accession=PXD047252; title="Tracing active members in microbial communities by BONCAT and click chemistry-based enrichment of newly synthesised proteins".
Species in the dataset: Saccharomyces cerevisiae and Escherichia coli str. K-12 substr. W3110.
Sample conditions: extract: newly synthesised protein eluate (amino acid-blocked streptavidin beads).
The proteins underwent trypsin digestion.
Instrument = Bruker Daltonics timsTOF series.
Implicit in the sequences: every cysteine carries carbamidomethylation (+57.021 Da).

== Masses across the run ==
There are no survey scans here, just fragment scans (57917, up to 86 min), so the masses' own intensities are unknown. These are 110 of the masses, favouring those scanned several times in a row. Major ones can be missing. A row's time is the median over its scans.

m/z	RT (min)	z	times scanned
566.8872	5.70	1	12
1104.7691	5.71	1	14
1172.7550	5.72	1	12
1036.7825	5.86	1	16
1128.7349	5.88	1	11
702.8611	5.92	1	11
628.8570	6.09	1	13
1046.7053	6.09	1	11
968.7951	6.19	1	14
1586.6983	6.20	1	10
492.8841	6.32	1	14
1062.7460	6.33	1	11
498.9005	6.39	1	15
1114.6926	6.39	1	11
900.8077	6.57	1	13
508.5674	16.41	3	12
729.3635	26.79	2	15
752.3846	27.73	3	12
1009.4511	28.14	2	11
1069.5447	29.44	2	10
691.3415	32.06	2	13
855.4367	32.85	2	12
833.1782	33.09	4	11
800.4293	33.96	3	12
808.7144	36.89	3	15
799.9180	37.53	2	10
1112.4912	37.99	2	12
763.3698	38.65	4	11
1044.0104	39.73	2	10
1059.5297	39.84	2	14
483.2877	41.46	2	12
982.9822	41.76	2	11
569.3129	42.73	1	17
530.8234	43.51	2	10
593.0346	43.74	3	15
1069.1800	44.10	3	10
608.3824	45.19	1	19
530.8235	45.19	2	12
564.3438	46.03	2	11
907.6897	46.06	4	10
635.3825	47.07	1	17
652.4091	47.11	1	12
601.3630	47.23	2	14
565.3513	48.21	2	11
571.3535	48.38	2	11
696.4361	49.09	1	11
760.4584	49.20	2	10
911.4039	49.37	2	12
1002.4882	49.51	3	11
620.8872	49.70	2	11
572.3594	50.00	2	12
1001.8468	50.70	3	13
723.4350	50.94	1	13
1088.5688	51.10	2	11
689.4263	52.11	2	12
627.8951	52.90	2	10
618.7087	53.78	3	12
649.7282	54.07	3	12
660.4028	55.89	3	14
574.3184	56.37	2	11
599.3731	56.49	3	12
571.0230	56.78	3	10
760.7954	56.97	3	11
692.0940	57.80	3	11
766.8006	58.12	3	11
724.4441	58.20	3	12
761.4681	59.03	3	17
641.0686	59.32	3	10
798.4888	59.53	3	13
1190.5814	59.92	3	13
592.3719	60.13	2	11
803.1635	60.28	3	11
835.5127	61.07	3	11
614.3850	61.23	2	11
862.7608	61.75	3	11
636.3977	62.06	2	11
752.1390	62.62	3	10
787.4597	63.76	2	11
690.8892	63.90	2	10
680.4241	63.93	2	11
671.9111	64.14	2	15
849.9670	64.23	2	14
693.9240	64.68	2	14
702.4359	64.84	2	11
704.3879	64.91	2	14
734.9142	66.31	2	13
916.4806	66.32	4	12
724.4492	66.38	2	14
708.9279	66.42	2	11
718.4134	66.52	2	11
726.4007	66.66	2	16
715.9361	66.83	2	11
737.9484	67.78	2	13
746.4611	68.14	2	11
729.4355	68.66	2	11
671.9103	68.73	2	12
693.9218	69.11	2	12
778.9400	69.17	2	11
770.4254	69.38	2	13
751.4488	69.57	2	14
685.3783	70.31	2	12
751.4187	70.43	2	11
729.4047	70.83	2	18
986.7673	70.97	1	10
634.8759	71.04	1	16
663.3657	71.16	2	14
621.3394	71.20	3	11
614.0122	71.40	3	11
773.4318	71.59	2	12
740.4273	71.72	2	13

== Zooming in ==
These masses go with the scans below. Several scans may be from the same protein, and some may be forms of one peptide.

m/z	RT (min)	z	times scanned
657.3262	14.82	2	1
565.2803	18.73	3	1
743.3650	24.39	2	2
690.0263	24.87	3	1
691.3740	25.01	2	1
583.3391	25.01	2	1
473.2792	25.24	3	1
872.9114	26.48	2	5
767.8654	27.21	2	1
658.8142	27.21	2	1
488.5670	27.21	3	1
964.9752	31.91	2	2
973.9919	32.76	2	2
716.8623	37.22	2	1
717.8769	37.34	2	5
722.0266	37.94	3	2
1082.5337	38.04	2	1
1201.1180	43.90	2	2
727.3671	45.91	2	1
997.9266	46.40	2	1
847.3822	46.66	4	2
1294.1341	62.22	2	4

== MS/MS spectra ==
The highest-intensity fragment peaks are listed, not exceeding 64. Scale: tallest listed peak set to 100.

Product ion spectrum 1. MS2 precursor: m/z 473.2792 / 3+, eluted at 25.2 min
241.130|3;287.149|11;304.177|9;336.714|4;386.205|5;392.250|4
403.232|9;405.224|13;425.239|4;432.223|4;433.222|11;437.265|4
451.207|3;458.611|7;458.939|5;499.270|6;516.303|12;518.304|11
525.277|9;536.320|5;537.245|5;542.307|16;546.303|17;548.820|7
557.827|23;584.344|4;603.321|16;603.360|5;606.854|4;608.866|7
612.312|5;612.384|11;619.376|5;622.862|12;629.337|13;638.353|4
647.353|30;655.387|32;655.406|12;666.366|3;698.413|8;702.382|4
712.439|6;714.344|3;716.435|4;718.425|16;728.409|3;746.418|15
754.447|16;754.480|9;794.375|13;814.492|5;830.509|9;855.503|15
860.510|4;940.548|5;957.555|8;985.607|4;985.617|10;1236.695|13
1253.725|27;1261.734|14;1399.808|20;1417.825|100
Fragment ions:
- 403.23: y3 +VER
- 336.71: y5++ +LR
- 985.62: y8 +LTV
- 557.83: y9++ +E
- 304.18: b2 +FR
- 433.22: b3 +E
- 546.30: b4 +L
- 647.35: b5 +T
- 746.42: b6 +V
- 386.21: y3-NH3
- 542.31: y4-NH3
- 655.39: y5-NH3
- 754.45: y6-NH3
- 855.50: y7-NH3
- 548.82: y9-H2O++
- 1253.73: y10-NH3
- 287.15: b2-NH3
- 629.34: b5-H2O
- 728.41: b6-H2O
- 405.22: a3
- 718.43: a6
- 1417.83: prec
Peptide matches:
1. FRELTVLRVER (99%)
Protein: NADPH-dependent ferric-chelate reductase (yqjH, Q46871)

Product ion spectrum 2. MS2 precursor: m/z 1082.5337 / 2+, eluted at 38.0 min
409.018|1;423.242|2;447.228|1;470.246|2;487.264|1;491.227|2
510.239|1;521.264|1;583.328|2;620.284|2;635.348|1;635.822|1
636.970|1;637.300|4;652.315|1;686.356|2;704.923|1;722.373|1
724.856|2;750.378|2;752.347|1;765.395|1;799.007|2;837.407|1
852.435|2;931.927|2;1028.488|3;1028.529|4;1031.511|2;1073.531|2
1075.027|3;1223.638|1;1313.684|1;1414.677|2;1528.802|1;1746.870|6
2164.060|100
Fragment ions:
- 470.25: y4
- 583.33: y5 +I
- 1028.53: y9
- 1414.68: y13
- 637.30: b6
- 750.38: b7 +I
- 1073.53: prec-H2O++
- 2164.06: prec
Peptide matches:
1. FGVDAFITGEVSEQTIHSAR (90%)
Protein: GTP cyclohydrolase 1 type 2 homolog (ybgI, P0AFP8)

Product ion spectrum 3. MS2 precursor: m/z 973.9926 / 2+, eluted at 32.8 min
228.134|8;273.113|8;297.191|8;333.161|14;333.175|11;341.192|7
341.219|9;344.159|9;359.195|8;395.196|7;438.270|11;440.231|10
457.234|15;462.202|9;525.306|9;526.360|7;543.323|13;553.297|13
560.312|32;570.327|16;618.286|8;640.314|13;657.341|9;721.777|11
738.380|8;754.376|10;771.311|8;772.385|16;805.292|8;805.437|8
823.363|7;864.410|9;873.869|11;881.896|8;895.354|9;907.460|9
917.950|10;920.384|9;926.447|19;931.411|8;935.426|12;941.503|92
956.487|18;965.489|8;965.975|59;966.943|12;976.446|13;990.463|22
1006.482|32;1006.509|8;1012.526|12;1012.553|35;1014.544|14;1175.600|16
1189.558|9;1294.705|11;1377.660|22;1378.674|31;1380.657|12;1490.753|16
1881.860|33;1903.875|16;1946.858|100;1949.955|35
Fragment ions:
- 333.18: y3 +EGK
- 560.31: y5 +QV
- 941.50: y9
- 1012.55: y10 +A
- 1175.60: y11 +Y
- 1377.66: y13 +SD
- 1490.75: y14 +I
- 228.13: b2 +LN
- 457.23: b5 +SAA
- 570.33: b6 +I
- 772.39: b8 +SD
- 1006.48: b10 +YA
- 553.30: b6-NH3
- 754.38: b8-H2O
- 965.49: prec-NH3++
- 341.22: LQV internal
- 1378.67: y13 isotope
Peptide matches:
1. LNSAAISDYAPNGLQVEGK (90%)
Protein: GTP cyclohydrolase 1 type 2 homolog (ybgI, P0AFP8)

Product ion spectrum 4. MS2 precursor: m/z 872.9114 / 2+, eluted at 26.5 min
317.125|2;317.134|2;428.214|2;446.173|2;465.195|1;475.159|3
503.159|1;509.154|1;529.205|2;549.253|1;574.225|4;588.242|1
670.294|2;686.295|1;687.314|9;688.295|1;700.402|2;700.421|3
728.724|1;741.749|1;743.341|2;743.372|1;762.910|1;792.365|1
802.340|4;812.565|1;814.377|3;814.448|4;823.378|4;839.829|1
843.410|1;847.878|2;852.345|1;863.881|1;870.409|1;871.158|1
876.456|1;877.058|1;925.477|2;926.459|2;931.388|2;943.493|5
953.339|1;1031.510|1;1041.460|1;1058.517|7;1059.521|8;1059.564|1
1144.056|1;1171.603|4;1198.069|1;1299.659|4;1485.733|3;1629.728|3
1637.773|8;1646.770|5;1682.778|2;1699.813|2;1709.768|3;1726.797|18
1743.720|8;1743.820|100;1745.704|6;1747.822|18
Fragment ions:
- 700.40: y6
- 814.45: y7 +N
- 943.49: y8 +E
- 1058.52: y9 +D
- 1171.60: y10 +L
- 1299.66: y11 +Q
- 1485.73: y13 +GE
- 743.37: y13++
- 823.38: y14++ +C
- 317.13: b3 +VCG
- 446.17: b4 +E
- 574.23: b5 +Q
- 687.31: b6 +L
- 802.34: b7 +D
- 931.39: b8 +E
- 925.48: y8-H2O
- 926.46: y8-NH3
- 814.38: y14-H2O++
- 670.29: b6-NH3
- 428.21: GEQL internal
- 475.16: CGEQ internal
- 1059.52: y9 isotope
Peptide matches:
1. VCGEQLDENGQNLIR (99%)
Protein: ATP synthase subunit delta (atpH, P0ABA5)

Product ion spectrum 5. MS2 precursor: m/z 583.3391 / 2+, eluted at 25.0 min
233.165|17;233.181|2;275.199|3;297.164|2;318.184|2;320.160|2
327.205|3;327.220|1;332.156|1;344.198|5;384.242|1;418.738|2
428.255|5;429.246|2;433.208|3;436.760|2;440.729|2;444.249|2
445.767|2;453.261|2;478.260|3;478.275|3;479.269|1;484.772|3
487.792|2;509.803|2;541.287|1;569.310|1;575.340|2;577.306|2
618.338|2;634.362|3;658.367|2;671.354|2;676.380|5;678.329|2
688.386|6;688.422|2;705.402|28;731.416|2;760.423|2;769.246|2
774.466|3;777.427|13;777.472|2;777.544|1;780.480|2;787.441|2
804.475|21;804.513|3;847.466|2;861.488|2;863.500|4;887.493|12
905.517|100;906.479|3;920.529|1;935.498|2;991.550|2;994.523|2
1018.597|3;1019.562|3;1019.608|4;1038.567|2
Fragment ions:
- 478.26: y4
- 634.36: y5 +R
- 705.40: y6 +A
- 804.48: y7 +V
- 905.52: y8 +T
- 453.26: y8++
- 1018.60: y9 +I
- 509.80: y9++
- 1019.56: b9
- 787.44: y7-NH3
- 887.49: y8-H2O
- 344.20: b3-H2O
- 233.17: a2
- 332.16: PYA internal
- 1019.61: y9 isotope
Peptide matches:
1. FITVARPYAK (99%)
Protein: ATP synthase subunit delta (atpH, P0ABA5)

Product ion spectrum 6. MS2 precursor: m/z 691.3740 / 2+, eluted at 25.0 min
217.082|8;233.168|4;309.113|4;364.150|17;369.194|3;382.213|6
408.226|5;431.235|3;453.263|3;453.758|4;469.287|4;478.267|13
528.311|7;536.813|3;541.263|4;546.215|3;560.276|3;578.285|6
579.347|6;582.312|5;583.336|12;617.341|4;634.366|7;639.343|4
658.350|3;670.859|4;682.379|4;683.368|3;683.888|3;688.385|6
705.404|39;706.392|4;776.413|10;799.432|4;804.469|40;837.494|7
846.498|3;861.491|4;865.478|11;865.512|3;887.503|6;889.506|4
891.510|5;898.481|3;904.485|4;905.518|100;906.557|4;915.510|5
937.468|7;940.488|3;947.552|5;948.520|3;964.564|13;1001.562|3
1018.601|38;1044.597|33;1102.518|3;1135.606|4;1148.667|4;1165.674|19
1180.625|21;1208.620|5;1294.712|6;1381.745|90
Compared with scan 5, this peptide measures about 216.07 Da heavier. The peaks in common include that scan's y4, y5, y6, y7, y8, y8++ and y9.
Fragment ions:
- 478.27: y4
- 634.37: y5 +R
- 705.40: y6 +A
- 804.47: y7 +V
- 905.52: y8 +T
- 453.26: y8++
- 1018.60: y9 +I
- 1165.67: y10 +F
- 583.34: y10++
- 1294.71: y11 +E
- 217.08: b2 +SE
- 364.15: b3 +F
- 578.29: b5 +IT
- 904.49: b8 +VAR
- 617.34: y5-NH3
- 887.50: y8-H2O
- 639.34: y11-NH3++
- 560.28: b5-H2O
- 1381.75: prec
Peptide matches:
1. SEFITVARPYAK (99%)
Protein: ATP synthase subunit delta (atpH, P0ABA5)

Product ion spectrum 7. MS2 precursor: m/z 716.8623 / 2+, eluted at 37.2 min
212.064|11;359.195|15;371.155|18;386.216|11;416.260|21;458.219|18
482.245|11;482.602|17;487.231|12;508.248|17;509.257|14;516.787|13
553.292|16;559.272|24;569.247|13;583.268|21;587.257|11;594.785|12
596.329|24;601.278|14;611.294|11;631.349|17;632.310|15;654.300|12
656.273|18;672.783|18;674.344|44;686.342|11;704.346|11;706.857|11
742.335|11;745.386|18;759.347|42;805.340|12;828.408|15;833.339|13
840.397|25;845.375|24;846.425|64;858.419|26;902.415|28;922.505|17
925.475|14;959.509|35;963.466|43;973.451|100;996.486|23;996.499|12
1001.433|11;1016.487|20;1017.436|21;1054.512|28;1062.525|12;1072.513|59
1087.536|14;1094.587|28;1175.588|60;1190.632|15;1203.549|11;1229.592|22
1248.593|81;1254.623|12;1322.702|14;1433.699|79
Fragment ions:
- 1175.59: y12
- 458.22: b5
- 559.27: b6 +T
- 759.35: b8 +AE
- 858.42: b9 +V
- 973.45: b10 +D
- 1072.51: b11 +V
- 840.40: b9-H2O
- 1054.51: b11-H2O
- 1254.62: b13-H2O
Peptide matches:
1. AVSEATAEVDVISAA (99%)
Protein: ATP synthase subunit delta (atpH, P0ABA5)

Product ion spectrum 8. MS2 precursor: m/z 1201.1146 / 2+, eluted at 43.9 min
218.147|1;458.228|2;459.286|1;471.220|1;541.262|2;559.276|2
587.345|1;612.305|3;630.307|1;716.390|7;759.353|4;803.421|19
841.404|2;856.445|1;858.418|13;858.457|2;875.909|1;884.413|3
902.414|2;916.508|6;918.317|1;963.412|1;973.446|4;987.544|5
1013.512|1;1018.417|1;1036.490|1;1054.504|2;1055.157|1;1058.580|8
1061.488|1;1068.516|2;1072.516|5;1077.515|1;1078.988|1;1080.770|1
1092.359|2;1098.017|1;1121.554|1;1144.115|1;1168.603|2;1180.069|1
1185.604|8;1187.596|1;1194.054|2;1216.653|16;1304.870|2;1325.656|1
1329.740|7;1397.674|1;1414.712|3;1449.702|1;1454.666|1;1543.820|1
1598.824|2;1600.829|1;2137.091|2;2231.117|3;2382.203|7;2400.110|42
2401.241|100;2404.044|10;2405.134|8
Compared with scan 7, the neutral mass is about 968.50 Da heavier. The peaks in common include that scan's b5, b6, b8, b9, b10 and b11.
Fragment ions:
- 218.15: y2 +AK
- 459.29: y4 +QL
- 587.35: y5 +Q
- 716.39: y6 +E
- 803.42: y7 +S
- 916.51: y8 +L
- 987.54: y9 +A
- 1058.58: y10 +A
- 1216.65: y12 +SA
- 1329.74: y13 +I
- 1543.82: y15 +DV
- 2231.12: y22
- 458.23: b5
- 559.28: b6 +T
- 630.31: b7 +A
- 759.35: b8 +E
- 858.42: b9 +V
- 973.45: b10 +D
- 1072.52: b11 +V
- 1185.60: b12 +I
- 1414.71: b15 +SAA
- 1598.82: b17 +AL
- 541.26: b6-H2O
- 612.31: b7-H2O
- 1054.50: b11-H2O
- 1325.66: b14-H2O
- 2401.24: prec
Peptide matches:
1. AVSEATAEVDVISAAALSEQQLAK (90%)
Protein: ATP synthase subunit delta (atpH, P0ABA5)

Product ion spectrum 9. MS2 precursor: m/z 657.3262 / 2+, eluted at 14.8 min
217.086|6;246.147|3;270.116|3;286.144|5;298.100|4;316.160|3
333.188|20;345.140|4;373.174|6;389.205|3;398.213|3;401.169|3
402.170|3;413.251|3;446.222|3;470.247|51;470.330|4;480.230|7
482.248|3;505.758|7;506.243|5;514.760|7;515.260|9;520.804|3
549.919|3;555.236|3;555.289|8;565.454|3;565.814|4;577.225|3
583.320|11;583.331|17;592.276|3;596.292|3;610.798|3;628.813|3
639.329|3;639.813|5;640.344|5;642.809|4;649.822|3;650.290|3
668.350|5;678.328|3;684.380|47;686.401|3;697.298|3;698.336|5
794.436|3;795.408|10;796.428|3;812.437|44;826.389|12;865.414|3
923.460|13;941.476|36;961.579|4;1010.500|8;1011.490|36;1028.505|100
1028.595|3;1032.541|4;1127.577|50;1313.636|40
Relative to scan 2, the neutral mass is about 850.41 Da lighter. Recurring here: scan 2's y4, y5 and y9.
Fragment ions:
- 333.19: y3 +SAR
- 470.25: y4 +H
- 583.33: y5 +I
- 684.38: y6 +T
- 812.44: y7 +Q
- 941.48: y8 +E
- 1028.51: y9 +S
- 514.76: y9++
- 1127.58: y10 +V
- 628.81: y11++ +E
- 286.14: b3 +GEV
- 373.17: b4 +S
- 316.16: y3-NH3
- 794.44: y7-H2O
- 795.41: y7-NH3
- 398.21: y7-NH3++
- 923.46: y8-H2O
- 1010.50: y9-H2O
- 1011.49: y9-NH3
- 505.76: y9-H2O++
- 506.24: y9-NH3++
- 555.29: y10-H2O++
- 826.39: b8-H2O
- 1313.64: prec
- 345.14: SEQ internal
- 515.26: y9++ isotope
Peptide matches:
1. GEVSEQTIHSAR (99%)
Protein: GTP cyclohydrolase 1 type 2 homolog (ybgI, P0AFP8)

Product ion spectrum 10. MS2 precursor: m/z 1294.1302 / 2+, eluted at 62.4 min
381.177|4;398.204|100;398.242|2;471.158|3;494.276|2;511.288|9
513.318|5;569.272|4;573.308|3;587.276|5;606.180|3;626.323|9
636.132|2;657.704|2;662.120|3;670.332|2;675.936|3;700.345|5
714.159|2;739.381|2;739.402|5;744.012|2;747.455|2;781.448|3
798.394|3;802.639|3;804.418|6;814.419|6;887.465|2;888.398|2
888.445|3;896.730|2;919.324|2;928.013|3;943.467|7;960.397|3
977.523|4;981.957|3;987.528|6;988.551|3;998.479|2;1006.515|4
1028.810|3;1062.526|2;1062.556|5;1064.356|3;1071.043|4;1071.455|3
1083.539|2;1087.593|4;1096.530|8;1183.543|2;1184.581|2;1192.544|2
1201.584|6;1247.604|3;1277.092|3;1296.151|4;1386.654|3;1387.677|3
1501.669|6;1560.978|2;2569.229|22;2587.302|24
Fragment ions:
- 398.20: y4
- 511.29: y5 +I
- 626.32: y6 +D
- 739.40: y7 +I
- 987.53: y9 +TF
- 587.28: b5
- 814.42: b7 +LN
- 943.47: b8 +E
- 1386.65: b12
- 1501.67: b13 +D
- 381.18: y4-NH3
- 1184.58: y11-NH3
- 569.27: b5-H2O
Peptide matches:
1. ALSEWLNENTDLDVTFIDIPNPA (90%)
Protein: GTP cyclohydrolase 1 type 2 homolog (ybgI, P0AFP8)

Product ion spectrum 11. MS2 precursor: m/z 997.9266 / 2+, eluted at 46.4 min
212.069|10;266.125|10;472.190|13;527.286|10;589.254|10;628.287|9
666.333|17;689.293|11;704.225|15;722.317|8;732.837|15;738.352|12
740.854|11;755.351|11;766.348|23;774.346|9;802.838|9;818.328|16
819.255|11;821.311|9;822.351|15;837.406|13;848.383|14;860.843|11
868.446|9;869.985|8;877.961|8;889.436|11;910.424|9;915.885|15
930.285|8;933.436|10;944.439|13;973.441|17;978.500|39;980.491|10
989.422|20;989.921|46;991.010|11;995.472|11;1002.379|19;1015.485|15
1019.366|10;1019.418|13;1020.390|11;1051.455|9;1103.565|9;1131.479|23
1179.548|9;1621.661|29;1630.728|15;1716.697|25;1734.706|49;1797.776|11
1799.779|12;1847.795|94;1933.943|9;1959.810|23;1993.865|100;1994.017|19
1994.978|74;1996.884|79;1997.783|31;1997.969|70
Fragment ions:
- 944.44: y8
- 1015.49: y9 +A
- 704.23: b6
- 1734.71: b15
- 1847.80: b16 +I
- 212.07: b2-H2O
- 1716.70: b15-H2O
- 915.89: b16-NH3++
- 989.42: prec-NH3++
- 989.92: prec-NH3++ isotope
Peptide matches:
1. DNACQDYLAHLDGFNIE (60%)
Protein: NADPH-dependent ferric-chelate reductase (yqjH, Q46871), if the peptide is right

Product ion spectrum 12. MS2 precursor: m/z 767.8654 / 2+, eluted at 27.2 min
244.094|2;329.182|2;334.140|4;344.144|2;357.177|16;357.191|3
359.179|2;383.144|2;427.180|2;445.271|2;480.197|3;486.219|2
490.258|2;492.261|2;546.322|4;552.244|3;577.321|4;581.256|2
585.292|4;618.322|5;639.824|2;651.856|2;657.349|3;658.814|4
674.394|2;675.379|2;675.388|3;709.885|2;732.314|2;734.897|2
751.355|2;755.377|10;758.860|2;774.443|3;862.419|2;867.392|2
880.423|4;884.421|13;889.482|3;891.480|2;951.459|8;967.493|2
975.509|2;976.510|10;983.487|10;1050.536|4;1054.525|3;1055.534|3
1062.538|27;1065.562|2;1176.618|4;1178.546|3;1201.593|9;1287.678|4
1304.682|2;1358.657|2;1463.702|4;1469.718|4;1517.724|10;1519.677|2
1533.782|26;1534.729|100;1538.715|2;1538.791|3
Fragment ions:
- 490.26: y4
- 618.32: y5 +Q
- 755.38: y6 +H
- 884.42: y7 +E
- 983.49: y8 +V
- 1054.53: y9 +A
- 1201.59: y10 +F
- 658.81: y11++ +D
- 1463.70: y12 +F
- 334.14: b3 +AFD
- 552.24: b5 +FA
- 867.39: y7-NH3
- 758.86: prec-H2O++
- 1534.73: prec
- 1055.53: y9 isotope
Peptide matches:
1. AFDFAVEHQSVER (99%)
Protein: ATP synthase subunit delta (atpH, P0ABA5)

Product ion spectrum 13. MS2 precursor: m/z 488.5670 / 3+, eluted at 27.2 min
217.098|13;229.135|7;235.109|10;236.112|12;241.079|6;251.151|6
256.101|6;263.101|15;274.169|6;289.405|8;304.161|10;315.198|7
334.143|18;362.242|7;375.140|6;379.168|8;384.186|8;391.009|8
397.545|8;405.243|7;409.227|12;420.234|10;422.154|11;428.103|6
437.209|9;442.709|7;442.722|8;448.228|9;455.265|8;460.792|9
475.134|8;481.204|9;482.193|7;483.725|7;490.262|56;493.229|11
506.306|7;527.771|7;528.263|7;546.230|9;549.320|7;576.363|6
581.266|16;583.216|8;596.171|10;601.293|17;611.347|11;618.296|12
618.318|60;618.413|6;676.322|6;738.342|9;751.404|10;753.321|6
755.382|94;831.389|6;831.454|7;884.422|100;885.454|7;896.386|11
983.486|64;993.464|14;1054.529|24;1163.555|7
Relative to scan 12, the neutral mass is about 71.04 Da lighter. The peaks in common include scan 12's y4, y5, y6, y7, y8 and y9. Moved by the same mass: that scan's b3 to 263.10 (b2 here), b5 to 481.20 (b4 here).
Fragment ions:
- 304.16: y2 +ER
- 490.26: y4 +SV
- 618.32: y5 +Q
- 755.38: y6 +H
- 884.42: y7 +E
- 442.71: y7++
- 983.49: y8 +V
- 1054.53: y9 +A
- 527.77: y9++
- 601.29: y10++ +F
- 263.10: b2 +FD
- 481.20: b4 +FA
- 738.34: y6-NH3
- 235.11: a2
Peptide matches:
1. FDFAVEHQSVER (99%)
Protein: ATP synthase subunit delta (atpH, P0ABA5)

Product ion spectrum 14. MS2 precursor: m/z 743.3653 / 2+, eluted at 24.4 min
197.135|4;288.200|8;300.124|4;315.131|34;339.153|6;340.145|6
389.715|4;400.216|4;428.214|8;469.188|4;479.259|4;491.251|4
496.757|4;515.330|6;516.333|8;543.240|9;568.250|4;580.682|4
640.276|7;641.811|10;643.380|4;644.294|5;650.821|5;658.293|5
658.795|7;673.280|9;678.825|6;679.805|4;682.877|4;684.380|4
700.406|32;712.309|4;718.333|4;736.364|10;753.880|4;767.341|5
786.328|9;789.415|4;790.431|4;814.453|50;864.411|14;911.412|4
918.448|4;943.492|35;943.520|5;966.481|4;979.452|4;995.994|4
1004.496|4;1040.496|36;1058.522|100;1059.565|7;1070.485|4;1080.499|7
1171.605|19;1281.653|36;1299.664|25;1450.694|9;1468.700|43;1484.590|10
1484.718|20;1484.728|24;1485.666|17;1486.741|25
Relative to scan 4, this peptide measures about 259.09 Da lighter. Shared peaks include that scan's y6, y7, y8, y9, y10 and y11. Moved by the same mass: that scan's b5 to 315.13 (b3 here), b6 to 428.21 (b4 here), b7 to 543.24 (b5 here).
Fragment ions:
- 288.20: y2 +IR
- 515.33: y4 +NL
- 700.41: y6 +GQ
- 814.45: y7 +N
- 943.49: y8 +E
- 1058.52: y9 +D
- 1171.61: y10 +L
- 1299.66: y11 +Q
- 315.13: b3 +GEQ
- 428.21: b4 +L
- 543.24: b5 +D
- 786.33: b7 +EN
- 1281.65: y11-H2O
- 400.22: a4
Peptide matches:
1. GEQLDENGQNLIR (99%)
Protein: ATP synthase subunit delta (atpH, P0ABA5)

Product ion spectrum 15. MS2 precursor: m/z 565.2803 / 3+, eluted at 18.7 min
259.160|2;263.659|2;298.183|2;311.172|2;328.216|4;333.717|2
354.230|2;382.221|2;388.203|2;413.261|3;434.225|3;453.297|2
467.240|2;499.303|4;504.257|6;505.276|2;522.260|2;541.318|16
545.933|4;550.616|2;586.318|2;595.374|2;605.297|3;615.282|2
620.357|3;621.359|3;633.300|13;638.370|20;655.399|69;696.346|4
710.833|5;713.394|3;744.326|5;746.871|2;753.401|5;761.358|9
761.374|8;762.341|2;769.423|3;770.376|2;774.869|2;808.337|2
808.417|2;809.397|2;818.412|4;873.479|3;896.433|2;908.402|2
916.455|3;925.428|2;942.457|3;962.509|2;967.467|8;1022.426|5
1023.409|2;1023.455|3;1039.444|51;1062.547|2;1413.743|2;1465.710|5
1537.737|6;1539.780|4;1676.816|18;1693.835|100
Fragment ions:
- 655.40: y5
- 1537.74: y12
- 504.26: b4
- 633.30: b5 +E
- 761.36: b6 +Q
- 1039.44: b8 +YD
- 710.83: b11++ +PQR
- 413.26: y3-NH3
- 541.32: y4-NH3
- 638.37: y5-NH3
- 753.40: y6-NH3
- 916.46: y7-NH3
- 615.28: b5-H2O
- 744.33: b6-NH3
- 1022.43: b8-NH3
- 1693.84: prec
- 382.22: PQR internal
Peptide matches:
1. RFEAEQYDPQRVR (99%)
Protein: NADPH-dependent ferric-chelate reductase (yqjH, Q46871)

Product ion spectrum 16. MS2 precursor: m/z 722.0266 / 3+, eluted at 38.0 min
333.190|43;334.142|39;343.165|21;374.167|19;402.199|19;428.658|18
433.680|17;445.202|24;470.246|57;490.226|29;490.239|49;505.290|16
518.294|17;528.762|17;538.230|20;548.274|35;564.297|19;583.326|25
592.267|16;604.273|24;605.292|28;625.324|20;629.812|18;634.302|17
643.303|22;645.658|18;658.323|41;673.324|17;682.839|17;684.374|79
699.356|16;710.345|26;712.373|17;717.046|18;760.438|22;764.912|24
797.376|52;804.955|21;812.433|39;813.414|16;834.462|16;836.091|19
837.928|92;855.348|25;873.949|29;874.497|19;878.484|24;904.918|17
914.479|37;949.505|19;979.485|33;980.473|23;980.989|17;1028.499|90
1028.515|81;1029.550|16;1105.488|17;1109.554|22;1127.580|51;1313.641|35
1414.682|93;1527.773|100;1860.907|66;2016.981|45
The same neutral mass as scan 2, in a different charge state and at about the same time. Shared peaks include scan 2's y4, y5, y9 and y13.
Fragment ions:
- 333.19: y3 +SAR
- 470.25: y4 +H
- 583.33: y5 +I
- 684.37: y6 +T
- 812.43: y7 +Q
- 1028.52: y9 +SE
- 1127.58: y10 +V
- 564.30: y10++
- 1313.64: y12 +GE
- 1414.68: y13 +T
- 1527.77: y14 +I
- 837.93: y15++ +F
- 1860.91: y17 +DA
- 980.47: y18++ +V
- 2016.98: y19 +G
- 490.23: b5
- 1109.55: y10-H2O
- 334.14: DAF internal
Peptide matches:
1. FGVDAFITGEVSEQTIHSAR (99%)
Protein: GTP cyclohydrolase 1 type 2 homolog (ybgI, P0AFP8)

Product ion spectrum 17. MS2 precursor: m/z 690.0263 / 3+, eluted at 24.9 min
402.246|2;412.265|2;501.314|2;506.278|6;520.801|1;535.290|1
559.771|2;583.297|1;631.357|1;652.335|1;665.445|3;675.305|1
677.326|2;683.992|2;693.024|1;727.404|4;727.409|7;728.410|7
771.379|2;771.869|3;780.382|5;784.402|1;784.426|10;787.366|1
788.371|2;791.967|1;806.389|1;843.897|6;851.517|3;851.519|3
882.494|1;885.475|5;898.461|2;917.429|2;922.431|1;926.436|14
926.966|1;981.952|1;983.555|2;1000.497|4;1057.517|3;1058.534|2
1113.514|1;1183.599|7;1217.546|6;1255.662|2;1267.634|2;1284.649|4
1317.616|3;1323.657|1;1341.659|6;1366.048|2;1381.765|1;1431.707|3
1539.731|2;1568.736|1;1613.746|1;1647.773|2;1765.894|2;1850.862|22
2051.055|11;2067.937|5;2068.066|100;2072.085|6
Fragment ions:
- 402.25: y3 +VQR
- 501.31: y4 +V
- 727.41: y6 +PE
- 784.43: y7 +G
- 885.48: y8 +T
- 1000.50: y9 +D
- 1057.52: y10 +G
- 1217.55: y11 +C
- 1613.75: y14 +PLW
- 652.34: y17+++ +GRK
- 665.45: b6
- 851.52: b7 +W
- 506.28: b8++ +C
- 1183.60: b10 +GD
- 1284.65: b11 +T
- 1341.66: b12 +G
- 1765.89: b16
- 583.30: b10-H2O++
- 1267.63: b11-NH3
- 1323.66: b12-H2O
- 2068.07: prec
Peptide matches:
1. LGRKPLWCGDTGPEVVQR (99%)
Protein: GTP cyclohydrolase 1 type 2 homolog (ybgI, P0AFP8)

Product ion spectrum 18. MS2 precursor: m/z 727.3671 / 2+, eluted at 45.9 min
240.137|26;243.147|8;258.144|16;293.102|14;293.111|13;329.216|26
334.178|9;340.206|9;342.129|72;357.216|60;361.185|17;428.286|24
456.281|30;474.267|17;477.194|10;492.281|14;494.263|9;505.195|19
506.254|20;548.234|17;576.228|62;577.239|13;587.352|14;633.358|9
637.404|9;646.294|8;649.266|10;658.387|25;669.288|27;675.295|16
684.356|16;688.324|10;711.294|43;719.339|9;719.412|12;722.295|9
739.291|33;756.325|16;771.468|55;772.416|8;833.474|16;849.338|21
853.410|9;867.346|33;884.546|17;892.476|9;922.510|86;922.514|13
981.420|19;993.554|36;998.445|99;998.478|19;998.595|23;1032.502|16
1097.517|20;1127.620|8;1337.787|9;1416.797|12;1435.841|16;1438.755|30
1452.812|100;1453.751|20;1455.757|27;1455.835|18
Fragment ions:
- 494.26: y4
- 998.45: y8
- 1097.52: y9 +V
- 258.14: b3 +GSL
- 357.22: b4 +V
- 456.28: b5 +V
- 981.42: y8-NH3
- 240.14: b3-H2O
- 329.22: a4
- 428.29: a5
Peptide matches:
1. GSLVVPEDYAYQL (60%)
Protein: NADPH-dependent ferric-chelate reductase (yqjH, Q46871), if the peptide is right

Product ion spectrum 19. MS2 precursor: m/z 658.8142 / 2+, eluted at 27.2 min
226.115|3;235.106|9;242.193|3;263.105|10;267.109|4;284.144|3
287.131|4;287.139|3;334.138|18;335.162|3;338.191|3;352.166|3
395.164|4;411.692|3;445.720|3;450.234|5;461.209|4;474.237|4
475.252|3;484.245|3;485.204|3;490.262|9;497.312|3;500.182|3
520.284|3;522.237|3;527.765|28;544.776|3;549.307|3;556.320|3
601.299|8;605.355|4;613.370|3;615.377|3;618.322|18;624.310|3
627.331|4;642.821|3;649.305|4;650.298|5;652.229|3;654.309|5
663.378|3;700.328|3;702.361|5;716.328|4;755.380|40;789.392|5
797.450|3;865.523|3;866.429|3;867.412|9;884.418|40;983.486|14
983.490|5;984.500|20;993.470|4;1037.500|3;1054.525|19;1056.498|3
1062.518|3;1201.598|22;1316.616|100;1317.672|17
Relative to scan 13, the neutral mass is about 147.07 Da lighter. Shared peaks include scan 13's y4, y5, y6, y7, y8, y9, y9++ and y10++. Shifted by that mass: that scan's b4 to 334.14 (b3 here).
Fragment ions:
- 490.26: y4
- 618.32: y5 +Q
- 755.38: y6 +H
- 884.42: y7 +E
- 983.49: y8 +V
- 1054.53: y9 +A
- 527.77: y9++
- 1201.60: y10 +F
- 601.30: y10++
- 263.11: b2 +DF
- 334.14: b3 +A
- 287.13: y2-NH3
- 867.41: y7-NH3
- 1037.50: y9-NH3
- 235.11: a2
- 650.30: prec-NH3++
- 1316.62: prec
- 267.11: EH internal
- 395.16: EHQ internal
Peptide matches:
1. DFAVEHQSVER (99%)
Protein: ATP synthase subunit delta (atpH, P0ABA5)

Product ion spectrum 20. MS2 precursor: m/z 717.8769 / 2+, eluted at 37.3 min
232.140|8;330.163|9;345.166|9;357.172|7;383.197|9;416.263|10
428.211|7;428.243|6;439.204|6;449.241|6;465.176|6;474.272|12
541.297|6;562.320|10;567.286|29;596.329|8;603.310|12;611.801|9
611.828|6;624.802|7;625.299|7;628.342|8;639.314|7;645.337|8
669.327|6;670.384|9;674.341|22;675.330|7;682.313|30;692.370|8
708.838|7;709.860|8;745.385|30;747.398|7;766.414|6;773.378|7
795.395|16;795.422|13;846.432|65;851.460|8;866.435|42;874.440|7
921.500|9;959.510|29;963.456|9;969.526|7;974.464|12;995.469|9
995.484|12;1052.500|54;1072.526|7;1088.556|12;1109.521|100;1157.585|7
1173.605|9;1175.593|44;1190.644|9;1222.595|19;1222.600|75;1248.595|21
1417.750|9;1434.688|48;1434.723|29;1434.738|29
Fragment ions:
- 567.29: y5
- 682.31: y6 +D
- 795.40: y7 +L
- 866.44: y8 +A
- 995.48: y9 +E
- 1052.50: y10 +G
- 1109.52: y11 +G
- 1222.60: y12 +L
- 611.80: y12++
- 1173.61: b12
- 357.17: LGGE internal
Peptide matches:
1. IVLGGEALDGFTSR (99%)
Protein: NADPH-dependent ferric-chelate reductase (yqjH, Q46871)
Further peaks fit a co-eluting peptide: FLSELTAAEGLER (2+), giving y5 603.31, y6 674.34, y7 745.39, y8 846.43, y9 959.51, y10 1088.56, y11 1175.59

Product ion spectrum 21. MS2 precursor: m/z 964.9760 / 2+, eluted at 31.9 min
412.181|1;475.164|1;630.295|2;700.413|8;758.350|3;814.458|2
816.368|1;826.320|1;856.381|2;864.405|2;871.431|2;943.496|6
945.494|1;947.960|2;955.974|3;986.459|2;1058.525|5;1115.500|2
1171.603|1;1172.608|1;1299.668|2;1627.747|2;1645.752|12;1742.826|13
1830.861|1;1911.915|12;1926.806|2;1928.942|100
Relative to scan 4, the neutral mass is about 184.13 Da heavier. The peaks in common include that scan's y6, y7, y8, y9, y10 and y11. Moved by the same mass: that scan's b4 to 630.30 (b6 here), b5 to 758.35 (b7 here), b6 to 871.43 (b8 here), b7 to 986.46 (b9 here), b8 to 1115.50 (b10 here).
Fragment ions:
- 700.41: y6
- 814.46: y7 +N
- 943.50: y8 +E
- 1058.53: y9 +D
- 1171.60: y10 +L
- 1299.67: y11 +Q
- 1645.75: y14 +CGE
- 630.30: b6
- 758.35: b7 +Q
- 871.43: b8 +L
- 986.46: b9 +D
- 1115.50: b10 +E
- 1627.75: y14-H2O
- 864.41: y15-NH3++
- 955.97: prec-H2O++
- 1928.94: prec
- 475.16: CGEQ internal
- 1172.61: y10 isotope
Peptide matches:
1. IAVCGEQLDENGQNLIR (90%)
Protein: ATP synthase subunit delta (atpH, P0ABA5)

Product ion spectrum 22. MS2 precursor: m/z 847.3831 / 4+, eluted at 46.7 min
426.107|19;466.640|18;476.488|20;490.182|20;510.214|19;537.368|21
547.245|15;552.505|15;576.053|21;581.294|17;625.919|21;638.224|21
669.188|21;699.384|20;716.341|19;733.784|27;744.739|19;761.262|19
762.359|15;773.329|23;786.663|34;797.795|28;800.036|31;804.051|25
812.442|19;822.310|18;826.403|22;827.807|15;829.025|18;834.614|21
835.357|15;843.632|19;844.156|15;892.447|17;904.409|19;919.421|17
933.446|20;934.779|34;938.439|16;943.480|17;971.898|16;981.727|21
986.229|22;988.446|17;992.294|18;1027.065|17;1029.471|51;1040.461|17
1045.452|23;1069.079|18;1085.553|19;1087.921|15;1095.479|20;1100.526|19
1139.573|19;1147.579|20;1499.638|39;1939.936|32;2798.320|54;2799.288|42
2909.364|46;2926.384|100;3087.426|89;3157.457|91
Fragment ions:
- 2798.32: y24
- 933.45: y24+++
- 2926.38: y25 +Q
- 1029.47: y26+++ +C
- 3157.46: y27 +A
- 2909.36: y25-NH3
Peptide matches:
1. DNACQDYLAHLDGFNIEWLAHDEQAVDAR (60%)
Protein: NADPH-dependent ferric-chelate reductase (yqjH, Q46871), if the peptide is right

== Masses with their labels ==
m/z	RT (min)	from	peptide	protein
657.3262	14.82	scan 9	GEVSEQTIHSAR	ybgI
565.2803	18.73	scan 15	RFEAEQYDPQRVR	yqjH
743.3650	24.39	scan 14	GEQLDENGQNLIR	atpH
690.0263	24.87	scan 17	LGRKPLWCGDTGPEVVQR	ybgI
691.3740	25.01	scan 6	SEFITVARPYAK	atpH
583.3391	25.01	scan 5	FITVARPYAK	atpH
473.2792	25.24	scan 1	FRELTVLRVER	yqjH
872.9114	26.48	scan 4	VCGEQLDENGQNLIR	atpH
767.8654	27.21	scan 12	AFDFAVEHQSVER	atpH
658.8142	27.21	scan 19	DFAVEHQSVER	atpH
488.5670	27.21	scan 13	FDFAVEHQSVER	atpH
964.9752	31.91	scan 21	IAVCGEQLDENGQNLIR	atpH
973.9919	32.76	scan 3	LNSAAISDYAPNGLQVEGK	ybgI
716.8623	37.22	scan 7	AVSEATAEVDVISAA	atpH
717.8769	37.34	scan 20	IVLGGEALDGFTSR	yqjH
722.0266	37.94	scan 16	FGVDAFITGEVSEQTIHSAR	ybgI
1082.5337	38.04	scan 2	FGVDAFITGEVSEQTIHSAR	ybgI
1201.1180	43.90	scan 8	AVSEATAEVDVISAAALSEQQLAK	atpH
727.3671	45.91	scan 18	GSLVVPEDYAYQL (uncertain)	yqjH, if the peptide is right
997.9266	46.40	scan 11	DNACQDYLAHLDGFNIE (uncertain)	yqjH, if the peptide is right
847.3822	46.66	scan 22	DNACQDYLAHLDGFNIEWLAHDEQAVDAR (uncertain)	yqjH, if the peptide is right
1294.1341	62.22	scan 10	ALSEWLNENTDLDVTFIDIPNPA	ybgI

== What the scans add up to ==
- Scans 1, 15 and 20: 3 peptides of NADPH-dependent ferric-chelate reductase (yqjH, Q46871). These scans cover residues 17-27, 35-48 and 234-246 of its 254 residues. Scans 11, 18 and 22 may belong here too.
- Scans 2, 3, 9, 10, 16 and 17: 5 peptides of GTP cyclohydrolase 1 type 2 homolog (ybgI, P0AFP8). These scans cover residues 14-32, 150-167, 185-204 and 225-247 of its 247 residues.
- Scans 4, 5, 6, 7, 8, 12, 13, 14, 19 and 21: 10 peptides of ATP synthase subunit delta (atpH, P0ABA5). These scans cover residues 2-13, 15-27, 62-78 and 101-124 of its 177 residues.